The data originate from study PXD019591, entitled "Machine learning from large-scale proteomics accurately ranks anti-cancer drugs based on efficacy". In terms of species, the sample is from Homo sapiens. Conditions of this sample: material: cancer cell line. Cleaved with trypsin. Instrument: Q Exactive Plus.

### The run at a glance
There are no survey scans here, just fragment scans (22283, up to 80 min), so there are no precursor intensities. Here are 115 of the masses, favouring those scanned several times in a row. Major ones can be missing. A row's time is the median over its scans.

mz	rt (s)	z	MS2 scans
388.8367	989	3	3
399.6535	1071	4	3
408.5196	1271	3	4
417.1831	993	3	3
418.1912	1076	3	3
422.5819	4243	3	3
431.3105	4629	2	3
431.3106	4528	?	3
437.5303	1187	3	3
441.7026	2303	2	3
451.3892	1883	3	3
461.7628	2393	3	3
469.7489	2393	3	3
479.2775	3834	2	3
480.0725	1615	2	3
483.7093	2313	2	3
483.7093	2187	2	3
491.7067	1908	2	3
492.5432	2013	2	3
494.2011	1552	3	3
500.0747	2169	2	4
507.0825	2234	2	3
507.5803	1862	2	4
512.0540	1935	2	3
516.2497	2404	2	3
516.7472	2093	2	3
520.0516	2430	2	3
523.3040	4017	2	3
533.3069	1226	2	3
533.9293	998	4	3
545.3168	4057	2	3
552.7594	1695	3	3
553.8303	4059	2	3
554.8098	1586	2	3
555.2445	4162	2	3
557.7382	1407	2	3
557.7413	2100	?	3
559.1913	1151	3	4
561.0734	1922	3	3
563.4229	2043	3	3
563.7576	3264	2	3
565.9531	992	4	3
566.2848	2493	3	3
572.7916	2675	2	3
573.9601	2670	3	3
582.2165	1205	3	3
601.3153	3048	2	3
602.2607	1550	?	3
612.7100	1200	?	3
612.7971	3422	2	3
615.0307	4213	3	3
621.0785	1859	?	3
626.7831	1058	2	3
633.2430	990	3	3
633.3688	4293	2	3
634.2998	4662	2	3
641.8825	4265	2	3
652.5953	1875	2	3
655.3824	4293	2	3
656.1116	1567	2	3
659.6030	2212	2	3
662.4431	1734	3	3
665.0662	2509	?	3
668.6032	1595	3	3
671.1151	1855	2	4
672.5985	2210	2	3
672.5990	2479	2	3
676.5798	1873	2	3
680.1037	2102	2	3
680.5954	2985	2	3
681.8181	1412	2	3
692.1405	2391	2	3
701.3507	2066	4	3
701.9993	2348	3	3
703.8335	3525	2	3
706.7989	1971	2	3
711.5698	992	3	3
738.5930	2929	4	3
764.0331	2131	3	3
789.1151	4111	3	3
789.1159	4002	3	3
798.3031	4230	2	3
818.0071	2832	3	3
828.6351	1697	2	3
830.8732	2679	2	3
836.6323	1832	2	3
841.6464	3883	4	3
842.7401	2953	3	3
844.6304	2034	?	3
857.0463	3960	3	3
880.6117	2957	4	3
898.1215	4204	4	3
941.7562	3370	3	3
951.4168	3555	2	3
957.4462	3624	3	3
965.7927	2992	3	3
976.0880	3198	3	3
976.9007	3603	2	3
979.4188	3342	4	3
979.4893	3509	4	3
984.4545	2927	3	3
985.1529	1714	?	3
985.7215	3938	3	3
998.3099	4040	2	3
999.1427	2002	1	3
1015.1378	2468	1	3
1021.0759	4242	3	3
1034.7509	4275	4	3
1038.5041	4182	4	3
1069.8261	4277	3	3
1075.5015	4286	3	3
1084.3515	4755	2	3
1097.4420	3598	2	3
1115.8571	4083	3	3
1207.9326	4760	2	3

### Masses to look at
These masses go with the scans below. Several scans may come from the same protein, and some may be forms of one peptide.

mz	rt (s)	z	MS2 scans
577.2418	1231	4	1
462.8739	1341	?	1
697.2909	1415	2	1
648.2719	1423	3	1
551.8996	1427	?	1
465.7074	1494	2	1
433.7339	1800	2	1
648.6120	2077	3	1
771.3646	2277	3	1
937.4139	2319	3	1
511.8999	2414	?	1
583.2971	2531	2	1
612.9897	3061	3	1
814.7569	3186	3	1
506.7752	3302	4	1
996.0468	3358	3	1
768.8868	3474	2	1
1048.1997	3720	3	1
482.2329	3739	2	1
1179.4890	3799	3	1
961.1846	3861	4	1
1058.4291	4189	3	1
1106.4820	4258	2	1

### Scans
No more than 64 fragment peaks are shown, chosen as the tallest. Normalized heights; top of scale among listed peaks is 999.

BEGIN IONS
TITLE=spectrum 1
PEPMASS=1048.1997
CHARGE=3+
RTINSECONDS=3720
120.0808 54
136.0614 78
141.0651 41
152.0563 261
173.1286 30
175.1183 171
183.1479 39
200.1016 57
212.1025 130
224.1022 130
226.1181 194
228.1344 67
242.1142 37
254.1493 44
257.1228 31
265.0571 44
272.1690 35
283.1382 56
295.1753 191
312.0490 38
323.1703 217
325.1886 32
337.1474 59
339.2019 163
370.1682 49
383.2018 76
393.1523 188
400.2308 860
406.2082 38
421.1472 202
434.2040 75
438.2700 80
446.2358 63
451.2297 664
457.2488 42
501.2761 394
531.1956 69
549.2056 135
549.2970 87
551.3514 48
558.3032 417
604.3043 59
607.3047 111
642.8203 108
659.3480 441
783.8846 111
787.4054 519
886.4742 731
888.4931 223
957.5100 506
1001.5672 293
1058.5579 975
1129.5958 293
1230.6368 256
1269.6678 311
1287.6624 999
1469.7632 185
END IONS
Interpretation: S(ph)PGVQPQLVLGGAAQTASLGTATAVQTGTPQR 0.99
Annotation: 1287.6624 y13 | 1058.5579 y10 | 400.2308 y3 | 886.4742 y8 | 451.2297 b5-H3PO4 | 787.4054 y7 | 957.5100 y9 | 659.3480 y6 | 558.3032 y5 | 501.2761 y4 | 1001.5672 b10-H3PO4 | 1129.5958 y11 | 1230.6368 y12 | 888.4931 b9-H3PO4 | 323.1703 b4-H3PO4 | 421.1472 b4 | 226.1181 int QP | 393.1523 a4 | 1469.7632 y15-H2O | 175.1183 y1 | 339.2019 int PQL | 549.2056 b5 | 224.1022 b3-H3PO4 | 438.2700 int PQLV | 383.2018 y3-NH3 | 531.1956 b5-H2O | 228.1344 int VQ | 200.1016 int AQ | 551.3514 int PQLVL | 254.1493 int PGV | 265.0571 b2 | 325.1886 int VQP | 257.1228 int GGAA

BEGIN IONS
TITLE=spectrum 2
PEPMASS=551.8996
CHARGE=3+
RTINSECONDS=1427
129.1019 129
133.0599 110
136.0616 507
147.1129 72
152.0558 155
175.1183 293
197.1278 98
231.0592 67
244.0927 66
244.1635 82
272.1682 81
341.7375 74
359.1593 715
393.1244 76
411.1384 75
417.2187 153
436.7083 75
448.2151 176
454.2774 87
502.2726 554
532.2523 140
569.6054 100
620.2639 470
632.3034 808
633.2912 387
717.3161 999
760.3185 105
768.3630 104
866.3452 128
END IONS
Interpretation: SRS(ph)PASAEAPGDSGER 0.60; alternatively S(ph)RSPASAEAPGDSGER 0.15; alternatively SRSPAS(ph)AEAPGDSGER 0.10
Annotation for the first candidate: 717.3161 y7 | 359.1593 y7++ | 620.2639 y6 | 175.1183 y1 | 448.2151 y4 | 866.3452 b8 | 768.3630 b8-H3PO4 | 393.1244 b3-H2O | 411.1384 b3

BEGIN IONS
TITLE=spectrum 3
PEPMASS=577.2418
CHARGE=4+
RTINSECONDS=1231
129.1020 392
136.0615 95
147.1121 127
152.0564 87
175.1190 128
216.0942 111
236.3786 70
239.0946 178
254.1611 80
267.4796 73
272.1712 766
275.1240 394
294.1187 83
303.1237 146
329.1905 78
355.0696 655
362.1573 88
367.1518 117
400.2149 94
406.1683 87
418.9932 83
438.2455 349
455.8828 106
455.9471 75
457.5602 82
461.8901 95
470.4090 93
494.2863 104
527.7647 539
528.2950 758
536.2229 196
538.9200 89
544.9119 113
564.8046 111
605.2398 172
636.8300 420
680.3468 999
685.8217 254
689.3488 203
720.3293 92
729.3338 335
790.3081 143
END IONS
Interpretation: HHSSSSQSGSSIQRHS(ph)PS(ph)PR 0.60; alternatively HHSS(ph)SSQSGSSIQRHSPS(ph)PR 0.05; alternatively HHSSSS(ph)QSGSSIQRHSPS(ph)PR 0.05
Annotation for the first candidate: 272.1712 y2 | 275.1240 b2 | 438.2455 y4-H3PO4 | 729.3338 y13-H3PO4++ | 685.8217 y12-H3PO4++ | 536.2229 b5 | 605.2398 b6-H2O | 303.1237 b6-H2O++ | 175.1190 y1 | 367.1518 b7-H2O++ | 216.0942 b4-H2O++ | 362.1573 b3 | 254.1611 y2-H2O

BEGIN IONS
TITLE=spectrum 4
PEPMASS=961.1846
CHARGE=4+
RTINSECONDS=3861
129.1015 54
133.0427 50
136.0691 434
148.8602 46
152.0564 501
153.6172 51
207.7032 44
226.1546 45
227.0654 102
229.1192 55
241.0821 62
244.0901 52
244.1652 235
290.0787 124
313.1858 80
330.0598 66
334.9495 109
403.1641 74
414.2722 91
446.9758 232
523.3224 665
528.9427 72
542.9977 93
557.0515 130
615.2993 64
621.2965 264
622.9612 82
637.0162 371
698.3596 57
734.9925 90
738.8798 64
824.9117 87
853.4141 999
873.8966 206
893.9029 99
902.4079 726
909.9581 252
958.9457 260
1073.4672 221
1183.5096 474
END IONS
Interpretation: KEDLEAEEEYSSLC(cam)ELLGSPEQRPGMQDPLS(ph)PK 0.90
Annotation: 853.4141 y16-H3PO4++ | 902.4079 y16++ | 523.3224 y5-H3PO4 | 621.2965 y5 | 958.9457 y17++ | 909.9581 y17-H3PO4++ | 244.1652 y2 | 1073.4672 b9 | 873.8966 y15++ | 290.0787 int C(cam)E | 893.9029 y16-NH3++ | 824.9117 y15-H3PO4++ | 313.1858 y3-H3PO4 | 403.1641 int LC(cam)E | 615.2993 b5 | 229.1192 int DL | 129.1015 y1-H2O | 244.0901 int QD | 133.0427 C(cam) immonium | 226.1546 y2-H2O

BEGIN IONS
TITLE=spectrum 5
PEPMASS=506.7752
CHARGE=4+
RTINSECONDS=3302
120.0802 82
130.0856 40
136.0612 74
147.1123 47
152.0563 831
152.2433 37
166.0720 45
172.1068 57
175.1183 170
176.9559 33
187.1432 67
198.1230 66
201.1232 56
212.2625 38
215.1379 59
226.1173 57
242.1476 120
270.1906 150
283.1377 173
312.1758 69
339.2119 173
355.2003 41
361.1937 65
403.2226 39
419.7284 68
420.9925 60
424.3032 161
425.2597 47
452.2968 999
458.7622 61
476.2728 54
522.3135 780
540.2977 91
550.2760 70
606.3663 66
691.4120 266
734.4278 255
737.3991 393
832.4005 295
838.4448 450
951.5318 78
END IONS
Interpretation: RLS(ph)LPGQLGALTSQPLHR 0.99
Annotation: 452.2968 b4-H3PO4 | 522.3135 y4 | 838.4448 y7 | 737.3991 y6 | 832.4005 b7 | 734.4278 b7-H3PO4 | 283.1377 int PGQ | 339.2119 b3-H3PO4 | 175.1183 y1 | 270.1906 b2 | 242.1476 int QL | 540.2977 y10++ | 951.5318 y8 | 550.2760 b4 | 312.1758 y2 | 419.7284 y7++ | 187.1432 int LT-CO | 198.1230 int QP-CO | 606.3663 b6-H3PO4 | 215.1379 int LT | 226.1173 int QP | 476.2728 y8++ | 425.2597 y3

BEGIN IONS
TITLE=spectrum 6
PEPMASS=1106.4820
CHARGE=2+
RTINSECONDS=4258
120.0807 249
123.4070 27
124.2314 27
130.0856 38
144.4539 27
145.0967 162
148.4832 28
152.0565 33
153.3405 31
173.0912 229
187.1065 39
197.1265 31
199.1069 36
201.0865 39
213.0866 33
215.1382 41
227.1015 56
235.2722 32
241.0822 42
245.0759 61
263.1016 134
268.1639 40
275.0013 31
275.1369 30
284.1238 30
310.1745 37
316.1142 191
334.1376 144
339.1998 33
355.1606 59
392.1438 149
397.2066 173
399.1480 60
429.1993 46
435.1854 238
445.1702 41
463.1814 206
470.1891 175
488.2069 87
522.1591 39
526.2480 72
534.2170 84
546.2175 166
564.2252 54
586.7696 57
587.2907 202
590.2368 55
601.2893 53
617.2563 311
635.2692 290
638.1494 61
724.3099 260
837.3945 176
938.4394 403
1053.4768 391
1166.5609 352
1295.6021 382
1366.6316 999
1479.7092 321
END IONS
Interpretation: TAFDEAIAELDTLS(ph)EESYK 0.99
Annotation: 1366.6316 y12-H3PO4 | 938.4394 y8-H3PO4 | 1053.4768 y9-H3PO4 | 1295.6021 y11-H3PO4 | 1166.5609 y10-H3PO4 | 1479.7092 y13-H3PO4 | 617.2563 b6-H2O | 635.2692 b6 | 724.3099 y6-H3PO4 | 120.0807 F immonium | 435.1854 b4 | 173.0912 b2 | 463.1814 int AFDE | 316.1142 int DEA | 837.3945 y7-H3PO4 | 397.2066 y3 | 546.2175 b5-H2O | 145.0967 a2 | 392.1438 int FDE | 334.1376 int AFD | 263.1016 int FD | 526.2480 y4 | 245.0759 int DE | 564.2252 b5 | 429.1993 int DEAI | 215.1382 int TL | 201.0865 int EA | 130.0856 y1-NH3 | 310.1745 y2 | 197.1265 int TL-H2O

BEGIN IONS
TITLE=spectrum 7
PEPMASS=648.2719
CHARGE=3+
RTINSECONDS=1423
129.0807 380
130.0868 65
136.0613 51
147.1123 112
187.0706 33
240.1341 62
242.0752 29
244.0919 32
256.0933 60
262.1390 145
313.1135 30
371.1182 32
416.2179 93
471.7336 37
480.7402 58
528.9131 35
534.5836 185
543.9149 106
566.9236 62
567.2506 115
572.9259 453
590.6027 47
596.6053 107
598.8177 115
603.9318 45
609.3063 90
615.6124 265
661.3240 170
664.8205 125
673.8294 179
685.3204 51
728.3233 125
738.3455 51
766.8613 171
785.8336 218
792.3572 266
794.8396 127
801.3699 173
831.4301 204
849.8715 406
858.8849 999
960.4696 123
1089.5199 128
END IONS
Interpretation: GADS(ph)GEEKEEGINREDK 0.99
Annotation: 858.8849 y15-H3PO4++ | 615.6124 p-H3PO4+++ | 831.4301 y7 | 673.8294 y11++ | 801.3699 y14-H3PO4++ | 766.8613 y13++ | 661.3240 y5 | 262.1390 y2 | 1089.5199 y9 | 664.8205 y11-H2O++ | 960.4696 y8 | 147.1123 y1 | 416.2179 y7++ | 609.3063 y10++ | 130.0868 y1-NH3 | 480.7402 y8++ | 738.3455 y12++ | 471.7336 y8-H2O++ | 187.0706 int AD | 244.0919 b3 | 313.1135 b4-H3PO4

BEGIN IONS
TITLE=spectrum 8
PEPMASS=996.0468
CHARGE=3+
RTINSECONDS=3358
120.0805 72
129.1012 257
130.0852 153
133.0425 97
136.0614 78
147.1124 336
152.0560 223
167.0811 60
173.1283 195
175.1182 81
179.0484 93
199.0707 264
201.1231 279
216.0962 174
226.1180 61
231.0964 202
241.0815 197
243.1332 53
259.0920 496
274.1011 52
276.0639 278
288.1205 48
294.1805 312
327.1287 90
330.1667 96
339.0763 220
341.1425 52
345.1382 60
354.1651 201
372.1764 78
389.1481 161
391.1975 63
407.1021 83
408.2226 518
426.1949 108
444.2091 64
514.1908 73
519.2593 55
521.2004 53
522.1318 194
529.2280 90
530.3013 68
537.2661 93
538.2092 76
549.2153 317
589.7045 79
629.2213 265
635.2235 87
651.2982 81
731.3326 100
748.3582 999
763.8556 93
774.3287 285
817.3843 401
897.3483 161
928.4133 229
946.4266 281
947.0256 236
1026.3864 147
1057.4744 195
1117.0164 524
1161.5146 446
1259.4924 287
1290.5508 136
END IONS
Interpretation: EEIC(cam)DMDSSEAMSLESQES(ph)PNENFK 0.99
Annotation: 748.3582 y6 | 408.2226 y3 | 259.0920 b2 | 1161.5146 y10-H3PO4 | 817.3843 y7-H3PO4 | 147.1124 y1 | 294.1805 y2 | 1259.4924 y10 | 946.4266 y8-H3PO4 | 201.1231 int SL | 276.0639 int C(cam)D | 629.2213 b5-H2O | 129.1012 y1-H2O | 231.0964 a2 | 354.1651 b3-H2O | 241.0815 b2-H2O | 173.1283 int SL-CO | 522.1318 int C(cam)DMD | 216.0962 int SQ | 389.1481 int IC(cam)D | 897.3483 y7-H2O | 130.0852 y1-NH3 | 1026.3864 y8-H2O | 1290.5508 y11-H3PO4 | 731.3326 y6-NH3 | 133.0425 C(cam) immonium | 330.1667 int SLE | 537.2661 y4 | 327.1287 int ESQ-H2O | 407.1021 int C(cam)DM | 372.1764 b3 | 514.1908 b4-H2O | 120.0805 F immonium | 391.1975 y3-NH3 | 345.1382 int ESQ | 519.2593 y4-H2O | 243.1332 int EI | 341.1425 int PNE | 288.1205 int SEA

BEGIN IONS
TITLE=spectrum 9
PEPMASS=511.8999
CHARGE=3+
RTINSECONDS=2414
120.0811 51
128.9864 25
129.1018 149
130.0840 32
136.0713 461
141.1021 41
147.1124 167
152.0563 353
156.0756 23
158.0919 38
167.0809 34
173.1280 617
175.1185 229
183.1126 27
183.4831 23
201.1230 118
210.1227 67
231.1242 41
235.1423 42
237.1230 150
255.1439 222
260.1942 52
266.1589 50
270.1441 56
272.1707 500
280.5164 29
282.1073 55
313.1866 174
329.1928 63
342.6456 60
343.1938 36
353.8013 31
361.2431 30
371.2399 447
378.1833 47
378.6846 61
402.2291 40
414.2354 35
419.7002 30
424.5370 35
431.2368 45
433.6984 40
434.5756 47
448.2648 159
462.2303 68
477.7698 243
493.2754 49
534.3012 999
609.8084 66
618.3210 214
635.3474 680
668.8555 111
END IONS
Interpretation: KHS(ph)LS(ph)SVTYVPR 0.50; alternatively KHS(ph)LSS(ph)VTYVPR 0.30; alternatively KHSLS(ph)S(ph)VTYVPR 0.15
Annotation for the first candidate: 534.3012 y4 | 635.3474 y5 | 173.1280 int VT-CO | 272.1707 y2 | 371.2399 y3 | 175.1185 y1 | 255.1439 y2-NH3 | 618.3210 y5-NH3 | 448.2648 b4-H3PO4 | 201.1230 int VT | 266.1589 b2 | 158.0919 y1-NH3 | 183.1126 int VT-H2O

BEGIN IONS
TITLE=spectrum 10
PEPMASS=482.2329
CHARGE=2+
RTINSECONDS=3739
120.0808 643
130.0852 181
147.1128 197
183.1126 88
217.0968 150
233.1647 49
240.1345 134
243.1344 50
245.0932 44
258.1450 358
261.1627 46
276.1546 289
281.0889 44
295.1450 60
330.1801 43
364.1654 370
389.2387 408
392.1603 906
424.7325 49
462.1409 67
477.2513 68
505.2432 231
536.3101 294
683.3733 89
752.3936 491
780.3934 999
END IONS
Interpretation: IS(ph)FFLEK 0.99
Annotation: 120.0808 F immonium | 752.3936 y6-H3PO4 | 389.2387 y3 | 258.1450 y2-H2O | 536.3101 y4 | 276.1546 y2 | 147.1128 y1 | 130.0852 y1-NH3 | 683.3733 y5 | 183.1126 b2-H3PO4 | 477.2513 b4-H3PO4 | 462.1409 int S(ph)FF | 295.1450 int FF | 243.1344 int LE | 281.0889 b2 | 330.1801 b3-H3PO4

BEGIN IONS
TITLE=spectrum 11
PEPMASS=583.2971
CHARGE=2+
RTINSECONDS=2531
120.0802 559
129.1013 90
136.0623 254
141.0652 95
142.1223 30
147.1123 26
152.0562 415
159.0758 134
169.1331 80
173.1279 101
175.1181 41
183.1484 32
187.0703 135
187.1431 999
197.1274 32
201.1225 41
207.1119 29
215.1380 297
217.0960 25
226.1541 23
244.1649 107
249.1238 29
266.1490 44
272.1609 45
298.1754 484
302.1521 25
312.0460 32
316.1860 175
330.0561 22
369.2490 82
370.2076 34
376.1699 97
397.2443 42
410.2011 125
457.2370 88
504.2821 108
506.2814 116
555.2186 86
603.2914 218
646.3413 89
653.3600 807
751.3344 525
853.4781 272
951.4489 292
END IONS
Interpretation: TITVPVSGS(ph)PK 0.85; alternatively TITVPVS(ph)GSPK 0.15
Annotation for the first candidate: 187.1431 a2 | 653.3600 y7-H3PO4 | 751.3344 y7 | 298.1754 b3-H2O | 215.1380 b2 | 951.4489 y9 | 853.4781 y9-H3PO4 | 316.1860 b3 | 244.1649 y2 | 173.1279 int TV-CO | 376.1699 y7++ | 129.1013 y1-H2O | 457.2370 y5-H3PO4 | 555.2186 y5 | 397.2443 b4-H2O | 201.1225 int TV | 370.2076 y4-H3PO4 | 197.1274 b2-H2O | 147.1123 y1 | 226.1541 y2-H2O

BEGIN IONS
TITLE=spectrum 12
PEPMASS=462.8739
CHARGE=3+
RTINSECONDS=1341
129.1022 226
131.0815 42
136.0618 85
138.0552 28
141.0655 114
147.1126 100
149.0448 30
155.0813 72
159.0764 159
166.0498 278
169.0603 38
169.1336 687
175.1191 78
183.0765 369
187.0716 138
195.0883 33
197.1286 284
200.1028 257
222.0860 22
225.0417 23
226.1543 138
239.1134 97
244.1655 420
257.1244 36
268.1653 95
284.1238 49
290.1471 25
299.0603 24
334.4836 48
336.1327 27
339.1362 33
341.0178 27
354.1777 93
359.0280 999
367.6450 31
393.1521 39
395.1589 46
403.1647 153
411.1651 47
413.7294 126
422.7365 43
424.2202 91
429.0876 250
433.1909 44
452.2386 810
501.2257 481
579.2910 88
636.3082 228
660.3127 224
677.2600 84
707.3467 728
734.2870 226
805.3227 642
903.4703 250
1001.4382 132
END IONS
Interpretation: AQGEPVAGHES(ph)PK 0.99
Annotation: 452.2386 y9-H3PO4++ | 707.3467 y7-H3PO4 | 169.1336 int PV-CO | 805.3227 y7 | 501.2257 y9++ | 244.1655 y2 | 183.0765 b2-NH3 | 197.1286 int PV | 200.1028 b2 | 903.4703 y9-H3PO4 | 734.2870 y6 | 129.1022 y1-H2O | 159.0764 int GE-CO | 403.1647 y7++ | 226.1543 y2-H2O | 187.0716 int GE | 1001.4382 y9 | 147.1126 y1 | 239.1134 b3-H2O | 268.1653 int PVA | 354.1777 y7-H3PO4++ | 579.2910 y5-H3PO4 | 677.2600 y5 | 284.1238 int GEP | 411.1651 y3 | 393.1521 y3-H2O | 169.0603 int GE-H2O | 257.1244 b3 | 339.1362 y5++ | 195.0883 int GH | 367.6450 y6++ | 290.1471 y5-H3PO4++

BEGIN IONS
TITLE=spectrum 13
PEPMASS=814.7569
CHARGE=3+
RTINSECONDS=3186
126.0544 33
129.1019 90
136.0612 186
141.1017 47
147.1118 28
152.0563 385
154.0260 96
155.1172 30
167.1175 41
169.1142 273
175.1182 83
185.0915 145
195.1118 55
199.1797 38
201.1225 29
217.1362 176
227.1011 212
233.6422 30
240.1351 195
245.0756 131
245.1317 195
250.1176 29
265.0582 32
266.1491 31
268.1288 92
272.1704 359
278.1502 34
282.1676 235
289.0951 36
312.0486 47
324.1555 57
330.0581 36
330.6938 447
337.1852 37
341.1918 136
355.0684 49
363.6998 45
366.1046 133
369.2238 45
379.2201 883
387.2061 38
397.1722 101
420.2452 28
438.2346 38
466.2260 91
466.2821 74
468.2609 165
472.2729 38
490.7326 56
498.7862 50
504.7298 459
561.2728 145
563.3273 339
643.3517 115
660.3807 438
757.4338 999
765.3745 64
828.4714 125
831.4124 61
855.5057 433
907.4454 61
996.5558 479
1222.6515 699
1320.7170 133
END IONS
Interpretation: SPT(ph)PPPTLHLVPEPAAPPPPPPR 0.55; alternatively S(ph)PTPPPTLHLVPEPAAPPPPPPR 0.40
Annotation for the first candidate: 757.4338 y7 | 379.2201 y7++ | 1222.6515 y12 | 996.5558 y10 | 504.7298 b9++ | 330.6938 y6++ | 660.3807 y6 | 272.1704 y2 | 563.3273 y5 | 282.1676 y5++ | 227.1011 int PE | 240.1351 int PAA | 185.0915 b2 | 561.2728 b10++ | 366.1046 b3 | 828.4714 y8 | 643.3517 y6-NH3 | 268.1288 b3-H3PO4 | 466.2260 int PEPAA | 175.1182 y1 | 324.1555 int PEP | 195.1118 int PP | 498.7862 y10++ | 369.2238 y3 | 167.1175 int PP-CO | 337.1852 int PAAP | 266.1491 int APP | 233.6422 y4++

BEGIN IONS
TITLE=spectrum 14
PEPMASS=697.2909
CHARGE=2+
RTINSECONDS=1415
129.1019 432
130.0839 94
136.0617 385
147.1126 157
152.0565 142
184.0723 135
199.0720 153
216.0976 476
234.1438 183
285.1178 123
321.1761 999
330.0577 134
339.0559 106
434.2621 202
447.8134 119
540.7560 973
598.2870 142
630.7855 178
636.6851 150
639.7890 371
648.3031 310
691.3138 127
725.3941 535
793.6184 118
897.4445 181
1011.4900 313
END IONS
Interpretation: TNS(ph)GGGDGPHISSK 0.99
Annotation: 321.1761 y3 | 540.7560 y12-H3PO4++ | 725.3941 y7 | 216.0976 b2 | 129.1019 y1-H2O | 1011.4900 y11 | 648.3031 p-H3PO4++ | 434.2621 y4 | 234.1438 y2 | 897.4445 y9 | 147.1126 y1 | 199.0720 b2-NH3 | 285.1178 b3-H3PO4 | 130.0839 y1-NH3

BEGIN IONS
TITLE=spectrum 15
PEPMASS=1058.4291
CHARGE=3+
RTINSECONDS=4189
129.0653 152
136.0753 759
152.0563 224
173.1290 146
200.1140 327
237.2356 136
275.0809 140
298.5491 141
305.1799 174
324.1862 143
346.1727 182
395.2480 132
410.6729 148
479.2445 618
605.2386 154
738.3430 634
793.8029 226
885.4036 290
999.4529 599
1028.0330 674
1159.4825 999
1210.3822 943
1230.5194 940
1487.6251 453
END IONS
Interpretation: GTGAGGDS(ph)GPEEDYLSLGAEAC(cam)NFMQSSSAK 0.40; alternatively GT(ph)GAGGDSGPEEDYLSLGAEAC(cam)NFMQSSSAK 0.20; alternatively GTGAGGDSGPEEDY(ph)LSLGAEAC(cam)NFMQSSSAK 0.15; alternatively GTGAGGDSGPEEDYLS(ph)LGAEAC(cam)NFMQSSSAK 0.10
Annotation for the first candidate: 1159.4825 y10 | 1210.3822 b13 | 1230.5194 y11 | 136.0753 Y immonium | 738.3430 y7 | 479.2445 y5 | 999.4529 y9 | 1487.6251 y14 | 885.4036 y8 | 305.1799 y3 | 129.0653 int GA | 275.0809 int C(cam)N

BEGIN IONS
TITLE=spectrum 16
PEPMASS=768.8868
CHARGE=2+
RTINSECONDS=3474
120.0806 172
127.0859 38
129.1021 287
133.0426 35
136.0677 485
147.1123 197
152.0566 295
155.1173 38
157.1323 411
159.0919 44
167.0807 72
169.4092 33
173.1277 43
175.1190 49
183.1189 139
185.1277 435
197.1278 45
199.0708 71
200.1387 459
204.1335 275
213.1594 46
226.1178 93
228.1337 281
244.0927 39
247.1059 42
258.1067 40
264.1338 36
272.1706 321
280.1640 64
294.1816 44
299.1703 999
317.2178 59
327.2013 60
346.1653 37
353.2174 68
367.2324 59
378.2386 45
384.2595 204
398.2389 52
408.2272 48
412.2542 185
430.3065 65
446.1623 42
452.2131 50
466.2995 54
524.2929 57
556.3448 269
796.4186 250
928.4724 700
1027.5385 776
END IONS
Interpretation: ALNIVDQEGS(ph)LLGK 0.99
Annotation: 299.1703 b3 | 1027.5385 y10-H3PO4 | 928.4724 y9-H3PO4 | 200.1387 int LN-CO | 185.1277 b2 | 157.1323 a2 | 129.1021 y1-H2O | 228.1337 int LN | 204.1335 y2 | 556.3448 y6-H3PO4 | 384.2595 a4 | 147.1123 y1 | 412.2542 b4 | 327.2013 int NIV | 317.2178 y3 | 213.1594 int IV | 258.1067 int QE | 244.0927 int DQ

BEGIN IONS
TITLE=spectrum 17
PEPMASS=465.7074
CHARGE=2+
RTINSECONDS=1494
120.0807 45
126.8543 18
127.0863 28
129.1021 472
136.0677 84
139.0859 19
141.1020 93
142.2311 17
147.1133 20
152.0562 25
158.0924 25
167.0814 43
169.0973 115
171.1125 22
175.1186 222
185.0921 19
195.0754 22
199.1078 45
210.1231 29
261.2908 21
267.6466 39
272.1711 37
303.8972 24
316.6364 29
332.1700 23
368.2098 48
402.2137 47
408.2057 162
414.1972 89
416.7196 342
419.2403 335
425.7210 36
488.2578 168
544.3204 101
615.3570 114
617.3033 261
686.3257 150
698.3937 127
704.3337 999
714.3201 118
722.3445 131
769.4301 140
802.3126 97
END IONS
Interpretation: KSES(ph)PFR 0.90
Annotation: 704.3337 y6-H3PO4 | 416.7196 p-H3PO4++ | 419.2403 y3 | 617.3033 y5-H3PO4 | 175.1186 y1 | 488.2578 y4-H3PO4 | 802.3126 y6 | 414.1972 b4-H3PO4 | 402.2137 y3-NH3 | 120.0807 F immonium | 199.1078 b2-NH3 | 158.0924 y1-NH3

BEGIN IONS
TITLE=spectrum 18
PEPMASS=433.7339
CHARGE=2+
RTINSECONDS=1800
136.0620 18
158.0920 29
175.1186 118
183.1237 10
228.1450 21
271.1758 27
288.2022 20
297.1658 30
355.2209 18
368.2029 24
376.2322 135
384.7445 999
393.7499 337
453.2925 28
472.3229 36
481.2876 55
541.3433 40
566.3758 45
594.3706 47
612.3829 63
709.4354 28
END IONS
Interpretation: RAS(ph)AILR 0.98
Annotation: 384.7445 p-H3PO4++ | 175.1186 y1 | 612.3829 y6-H3PO4 | 481.2876 b5-H3PO4 | 594.3706 b6-H3PO4 | 541.3433 y5-H3PO4 | 472.3229 y4 | 297.1658 b3-H3PO4 | 158.0920 y1-NH3 | 271.1758 y2-NH3 | 368.2029 b4-H3PO4 | 228.1450 b2 | 288.2022 y2

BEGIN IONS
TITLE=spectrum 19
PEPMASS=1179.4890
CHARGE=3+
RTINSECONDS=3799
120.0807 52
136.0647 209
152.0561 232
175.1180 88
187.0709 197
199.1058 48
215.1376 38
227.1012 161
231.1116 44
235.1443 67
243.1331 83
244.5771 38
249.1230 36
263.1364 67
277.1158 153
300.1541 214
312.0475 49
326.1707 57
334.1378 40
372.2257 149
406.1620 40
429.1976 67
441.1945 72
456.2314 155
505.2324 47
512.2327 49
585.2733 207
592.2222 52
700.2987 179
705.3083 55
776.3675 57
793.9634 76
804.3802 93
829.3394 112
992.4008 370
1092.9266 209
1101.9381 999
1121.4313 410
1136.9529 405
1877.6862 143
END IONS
Interpretation: GEIEFEVVYVAPEVDS(ph)DDENVEYEDESGHR 0.85
Annotation: 1101.9381 y19-H3PO4++ | 992.4008 y8 | 300.1541 b3 | 585.2733 y5 | 187.0709 b2 | 700.2987 y6 | 227.1012 int PE | 456.2314 y4 | 277.1158 int EF | 1877.6862 y16-H3PO4 | 829.3394 y7 | 804.3802 b7 | 175.1180 y1 | 243.1331 int EI | 441.1945 int PEVD | 235.1443 int VY-CO | 263.1364 int VY | 429.1976 b4 | 326.1707 int PEV | 705.3083 b6 | 120.0807 F immonium | 199.1058 int PE-CO | 406.1620 int EFE | 215.1376 int EI-CO | 249.1230 int EF-CO

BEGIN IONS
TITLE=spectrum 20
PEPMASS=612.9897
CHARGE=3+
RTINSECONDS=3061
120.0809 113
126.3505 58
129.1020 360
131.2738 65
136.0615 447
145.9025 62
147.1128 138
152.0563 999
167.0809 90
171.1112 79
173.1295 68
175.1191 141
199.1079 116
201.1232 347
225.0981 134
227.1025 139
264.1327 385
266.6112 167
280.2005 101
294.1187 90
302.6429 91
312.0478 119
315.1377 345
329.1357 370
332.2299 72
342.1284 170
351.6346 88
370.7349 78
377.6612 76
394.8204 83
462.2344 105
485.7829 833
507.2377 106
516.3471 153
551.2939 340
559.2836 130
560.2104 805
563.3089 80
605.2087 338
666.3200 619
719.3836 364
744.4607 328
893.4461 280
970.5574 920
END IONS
Interpretation: TPS(ph)PPPPIPEDIALGKK 0.80; alternatively T(ph)PSPPPPIPEDIALGKK 0.15
Annotation for the first candidate: 970.5574 y9 | 485.7829 y9++ | 560.2104 b5 | 129.1020 y1-H2O | 744.4607 y7 | 342.1284 int PED | 516.3471 y5 | 147.1128 y1 | 559.2836 b6-H3PO4 | 199.1079 b2 | 462.2344 b5-H3PO4 | 171.1112 a2 | 332.2299 y3

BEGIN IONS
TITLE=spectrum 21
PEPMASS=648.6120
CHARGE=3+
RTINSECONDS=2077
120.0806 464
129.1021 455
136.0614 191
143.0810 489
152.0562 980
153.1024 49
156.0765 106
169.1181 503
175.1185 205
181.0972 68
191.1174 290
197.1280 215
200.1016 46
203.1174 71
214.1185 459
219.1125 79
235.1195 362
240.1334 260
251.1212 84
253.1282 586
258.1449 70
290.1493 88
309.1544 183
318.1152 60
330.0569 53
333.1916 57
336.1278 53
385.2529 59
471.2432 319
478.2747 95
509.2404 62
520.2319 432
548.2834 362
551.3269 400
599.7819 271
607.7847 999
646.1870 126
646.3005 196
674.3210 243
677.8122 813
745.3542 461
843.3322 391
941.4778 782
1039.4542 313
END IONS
Interpretation: AAAFMGT(ph)PQNQTHQQPH 0.98
Annotation: 607.7847 y10++ | 677.8122 y12-H3PO4++ | 253.1282 y2 | 143.0810 b2 | 120.0806 F immonium | 214.1185 b3 | 235.1195 y2-H2O | 646.3005 y5 | 156.0765 y1 | 290.1493 int AAF | 509.2404 y4

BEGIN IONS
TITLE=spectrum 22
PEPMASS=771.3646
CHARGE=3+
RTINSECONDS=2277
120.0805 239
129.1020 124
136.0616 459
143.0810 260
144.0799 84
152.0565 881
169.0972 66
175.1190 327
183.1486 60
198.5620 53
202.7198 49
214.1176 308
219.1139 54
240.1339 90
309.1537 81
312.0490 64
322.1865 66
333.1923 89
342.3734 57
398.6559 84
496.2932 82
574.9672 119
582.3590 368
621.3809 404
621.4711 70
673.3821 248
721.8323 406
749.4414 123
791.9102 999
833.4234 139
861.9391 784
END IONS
Compared with scan 21, this peptide measures about 368.26 Da heavier. Shared peaks include scan 21's b2 and b3. Moved by the same mass, divided by the ion's charge: that scan's y2 to 621.3809 (y5 here), y10++ to 791.9102 (y13++ here).
Interpretation: AAAFMGT(ph)PQNQTHQQPHVLR 0.90
Annotation: 791.9102 y13++ | 861.9391 y15-H3PO4++ | 621.3809 y5 | 175.1190 y1 | 214.1176 b3 | 143.0810 b2 | 120.0805 F immonium | 833.4234 y14-H3PO4++ | 749.4414 y6 | 219.1139 int AF

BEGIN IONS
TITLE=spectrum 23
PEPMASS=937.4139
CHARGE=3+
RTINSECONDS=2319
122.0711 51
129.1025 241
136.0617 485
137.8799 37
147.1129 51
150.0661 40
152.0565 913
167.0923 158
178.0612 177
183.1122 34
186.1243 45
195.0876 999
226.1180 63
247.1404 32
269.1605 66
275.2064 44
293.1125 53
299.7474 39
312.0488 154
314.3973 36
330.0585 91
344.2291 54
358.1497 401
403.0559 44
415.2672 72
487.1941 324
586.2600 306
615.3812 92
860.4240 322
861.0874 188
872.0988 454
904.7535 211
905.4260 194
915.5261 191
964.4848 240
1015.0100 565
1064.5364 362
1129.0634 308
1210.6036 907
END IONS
Interpretation: GHYEVTGS(ph)DDETGKLQGSGVSLAS(ph)KK 0.30; alternatively GHYEVT(ph)GSDDETGKLQGSGVSLAS(ph)KK 0.20; alternatively GHYEVTGSDDET(ph)GKLQGSGVSLAS(ph)KK 0.15; alternatively GHYEVTGS(ph)DDETGKLQGSGVS(ph)LASKK 0.05
Annotation for the first candidate: 195.0876 b2 | 358.1497 b3 | 487.1941 b4 | 586.2600 b5 | 129.1025 y1-H2O | 904.7535 p-H3PO4+++ | 915.5261 y10-H3PO4 | 167.0923 a2 | 615.3812 y6-H3PO4 | 415.2672 y4-H3PO4 | 344.2291 y3-H3PO4 | 147.1129 y1 | 275.2064 y2

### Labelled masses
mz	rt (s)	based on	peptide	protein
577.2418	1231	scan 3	HHSSSSQSGSSIQRHS(ph)PS(ph)PR (uncertain)	ZC3H13, if the peptide is right
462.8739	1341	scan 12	AQGEPVAGHES(ph)PK	SEC31A
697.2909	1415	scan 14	TNS(ph)GGGDGPHISSK	RBM33
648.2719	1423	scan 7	GADS(ph)GEEKEEGINREDK	PBDC1
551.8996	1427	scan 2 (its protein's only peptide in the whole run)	SRS(ph)PASAEAPGDSGER (site uncertain)	ZNF511 (rests on one peptide)
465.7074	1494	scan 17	KSES(ph)PFR	SETD2
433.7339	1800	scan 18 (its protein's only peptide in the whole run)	RAS(ph)AILR	RPL28 (rests on one peptide)
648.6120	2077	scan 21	AAAFMGT(ph)PQNQTHQQPH	TICRR
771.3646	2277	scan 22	AAAFMGT(ph)PQNQTHQQPHVLR	TICRR
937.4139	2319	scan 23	GHYEVTGS(ph)DDETGKLQGSGVSLAS(ph)KK (only a guess)	AHNAK, if the peptide is right
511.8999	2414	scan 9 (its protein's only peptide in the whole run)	KHS(ph)LS(ph)SVTYVPR (site uncertain)	CYSLTR1 (rests on one peptide)
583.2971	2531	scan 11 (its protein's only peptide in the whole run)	TITVPVSGS(ph)PK (site uncertain)	EMSY (rests on one peptide)
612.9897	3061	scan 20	TPS(ph)PPPPIPEDIALGKK (site uncertain)	ZC3H13
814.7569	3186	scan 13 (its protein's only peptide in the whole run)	SPT(ph)PPPTLHLVPEPAAPPPPPPR (site uncertain)	BICRA (rests on one peptide)
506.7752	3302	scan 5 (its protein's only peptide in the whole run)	RLS(ph)LPGQLGALTSQPLHR	KCNH2 (rests on one peptide)
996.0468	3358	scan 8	EEIC(cam)DMDSSEAMSLESQES(ph)PNENFK	RIF1
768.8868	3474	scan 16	ALNIVDQEGS(ph)LLGK	SUGP2
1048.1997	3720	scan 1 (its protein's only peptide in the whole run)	S(ph)PGVQPQLVLGGAAQTASLGTATAVQTGTPQR	TAF4 (rests on one peptide)
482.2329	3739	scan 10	IS(ph)FFLEK	CDCA5
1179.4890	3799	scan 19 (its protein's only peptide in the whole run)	GEIEFEVVYVAPEVDS(ph)DDENVEYEDESGHR	GOPC (rests on one peptide)
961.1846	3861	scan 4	KEDLEAEEEYSSLC(cam)ELLGSPEQRPGMQDPLS(ph)PK	RAI1
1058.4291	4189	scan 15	GTGAGGDS(ph)GPEEDYLSLGAEAC(cam)NFMQSSSAK (site uncertain)	SYNPO2
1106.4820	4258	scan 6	TAFDEAIAELDTLS(ph)EESYK	YWHAZ

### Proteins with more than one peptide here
- Scans 21 and 22: 2 peptides of Treslin (TICRR, Q7Z2Z1). These scans cover residues 1254-1273 of its 1910 residues.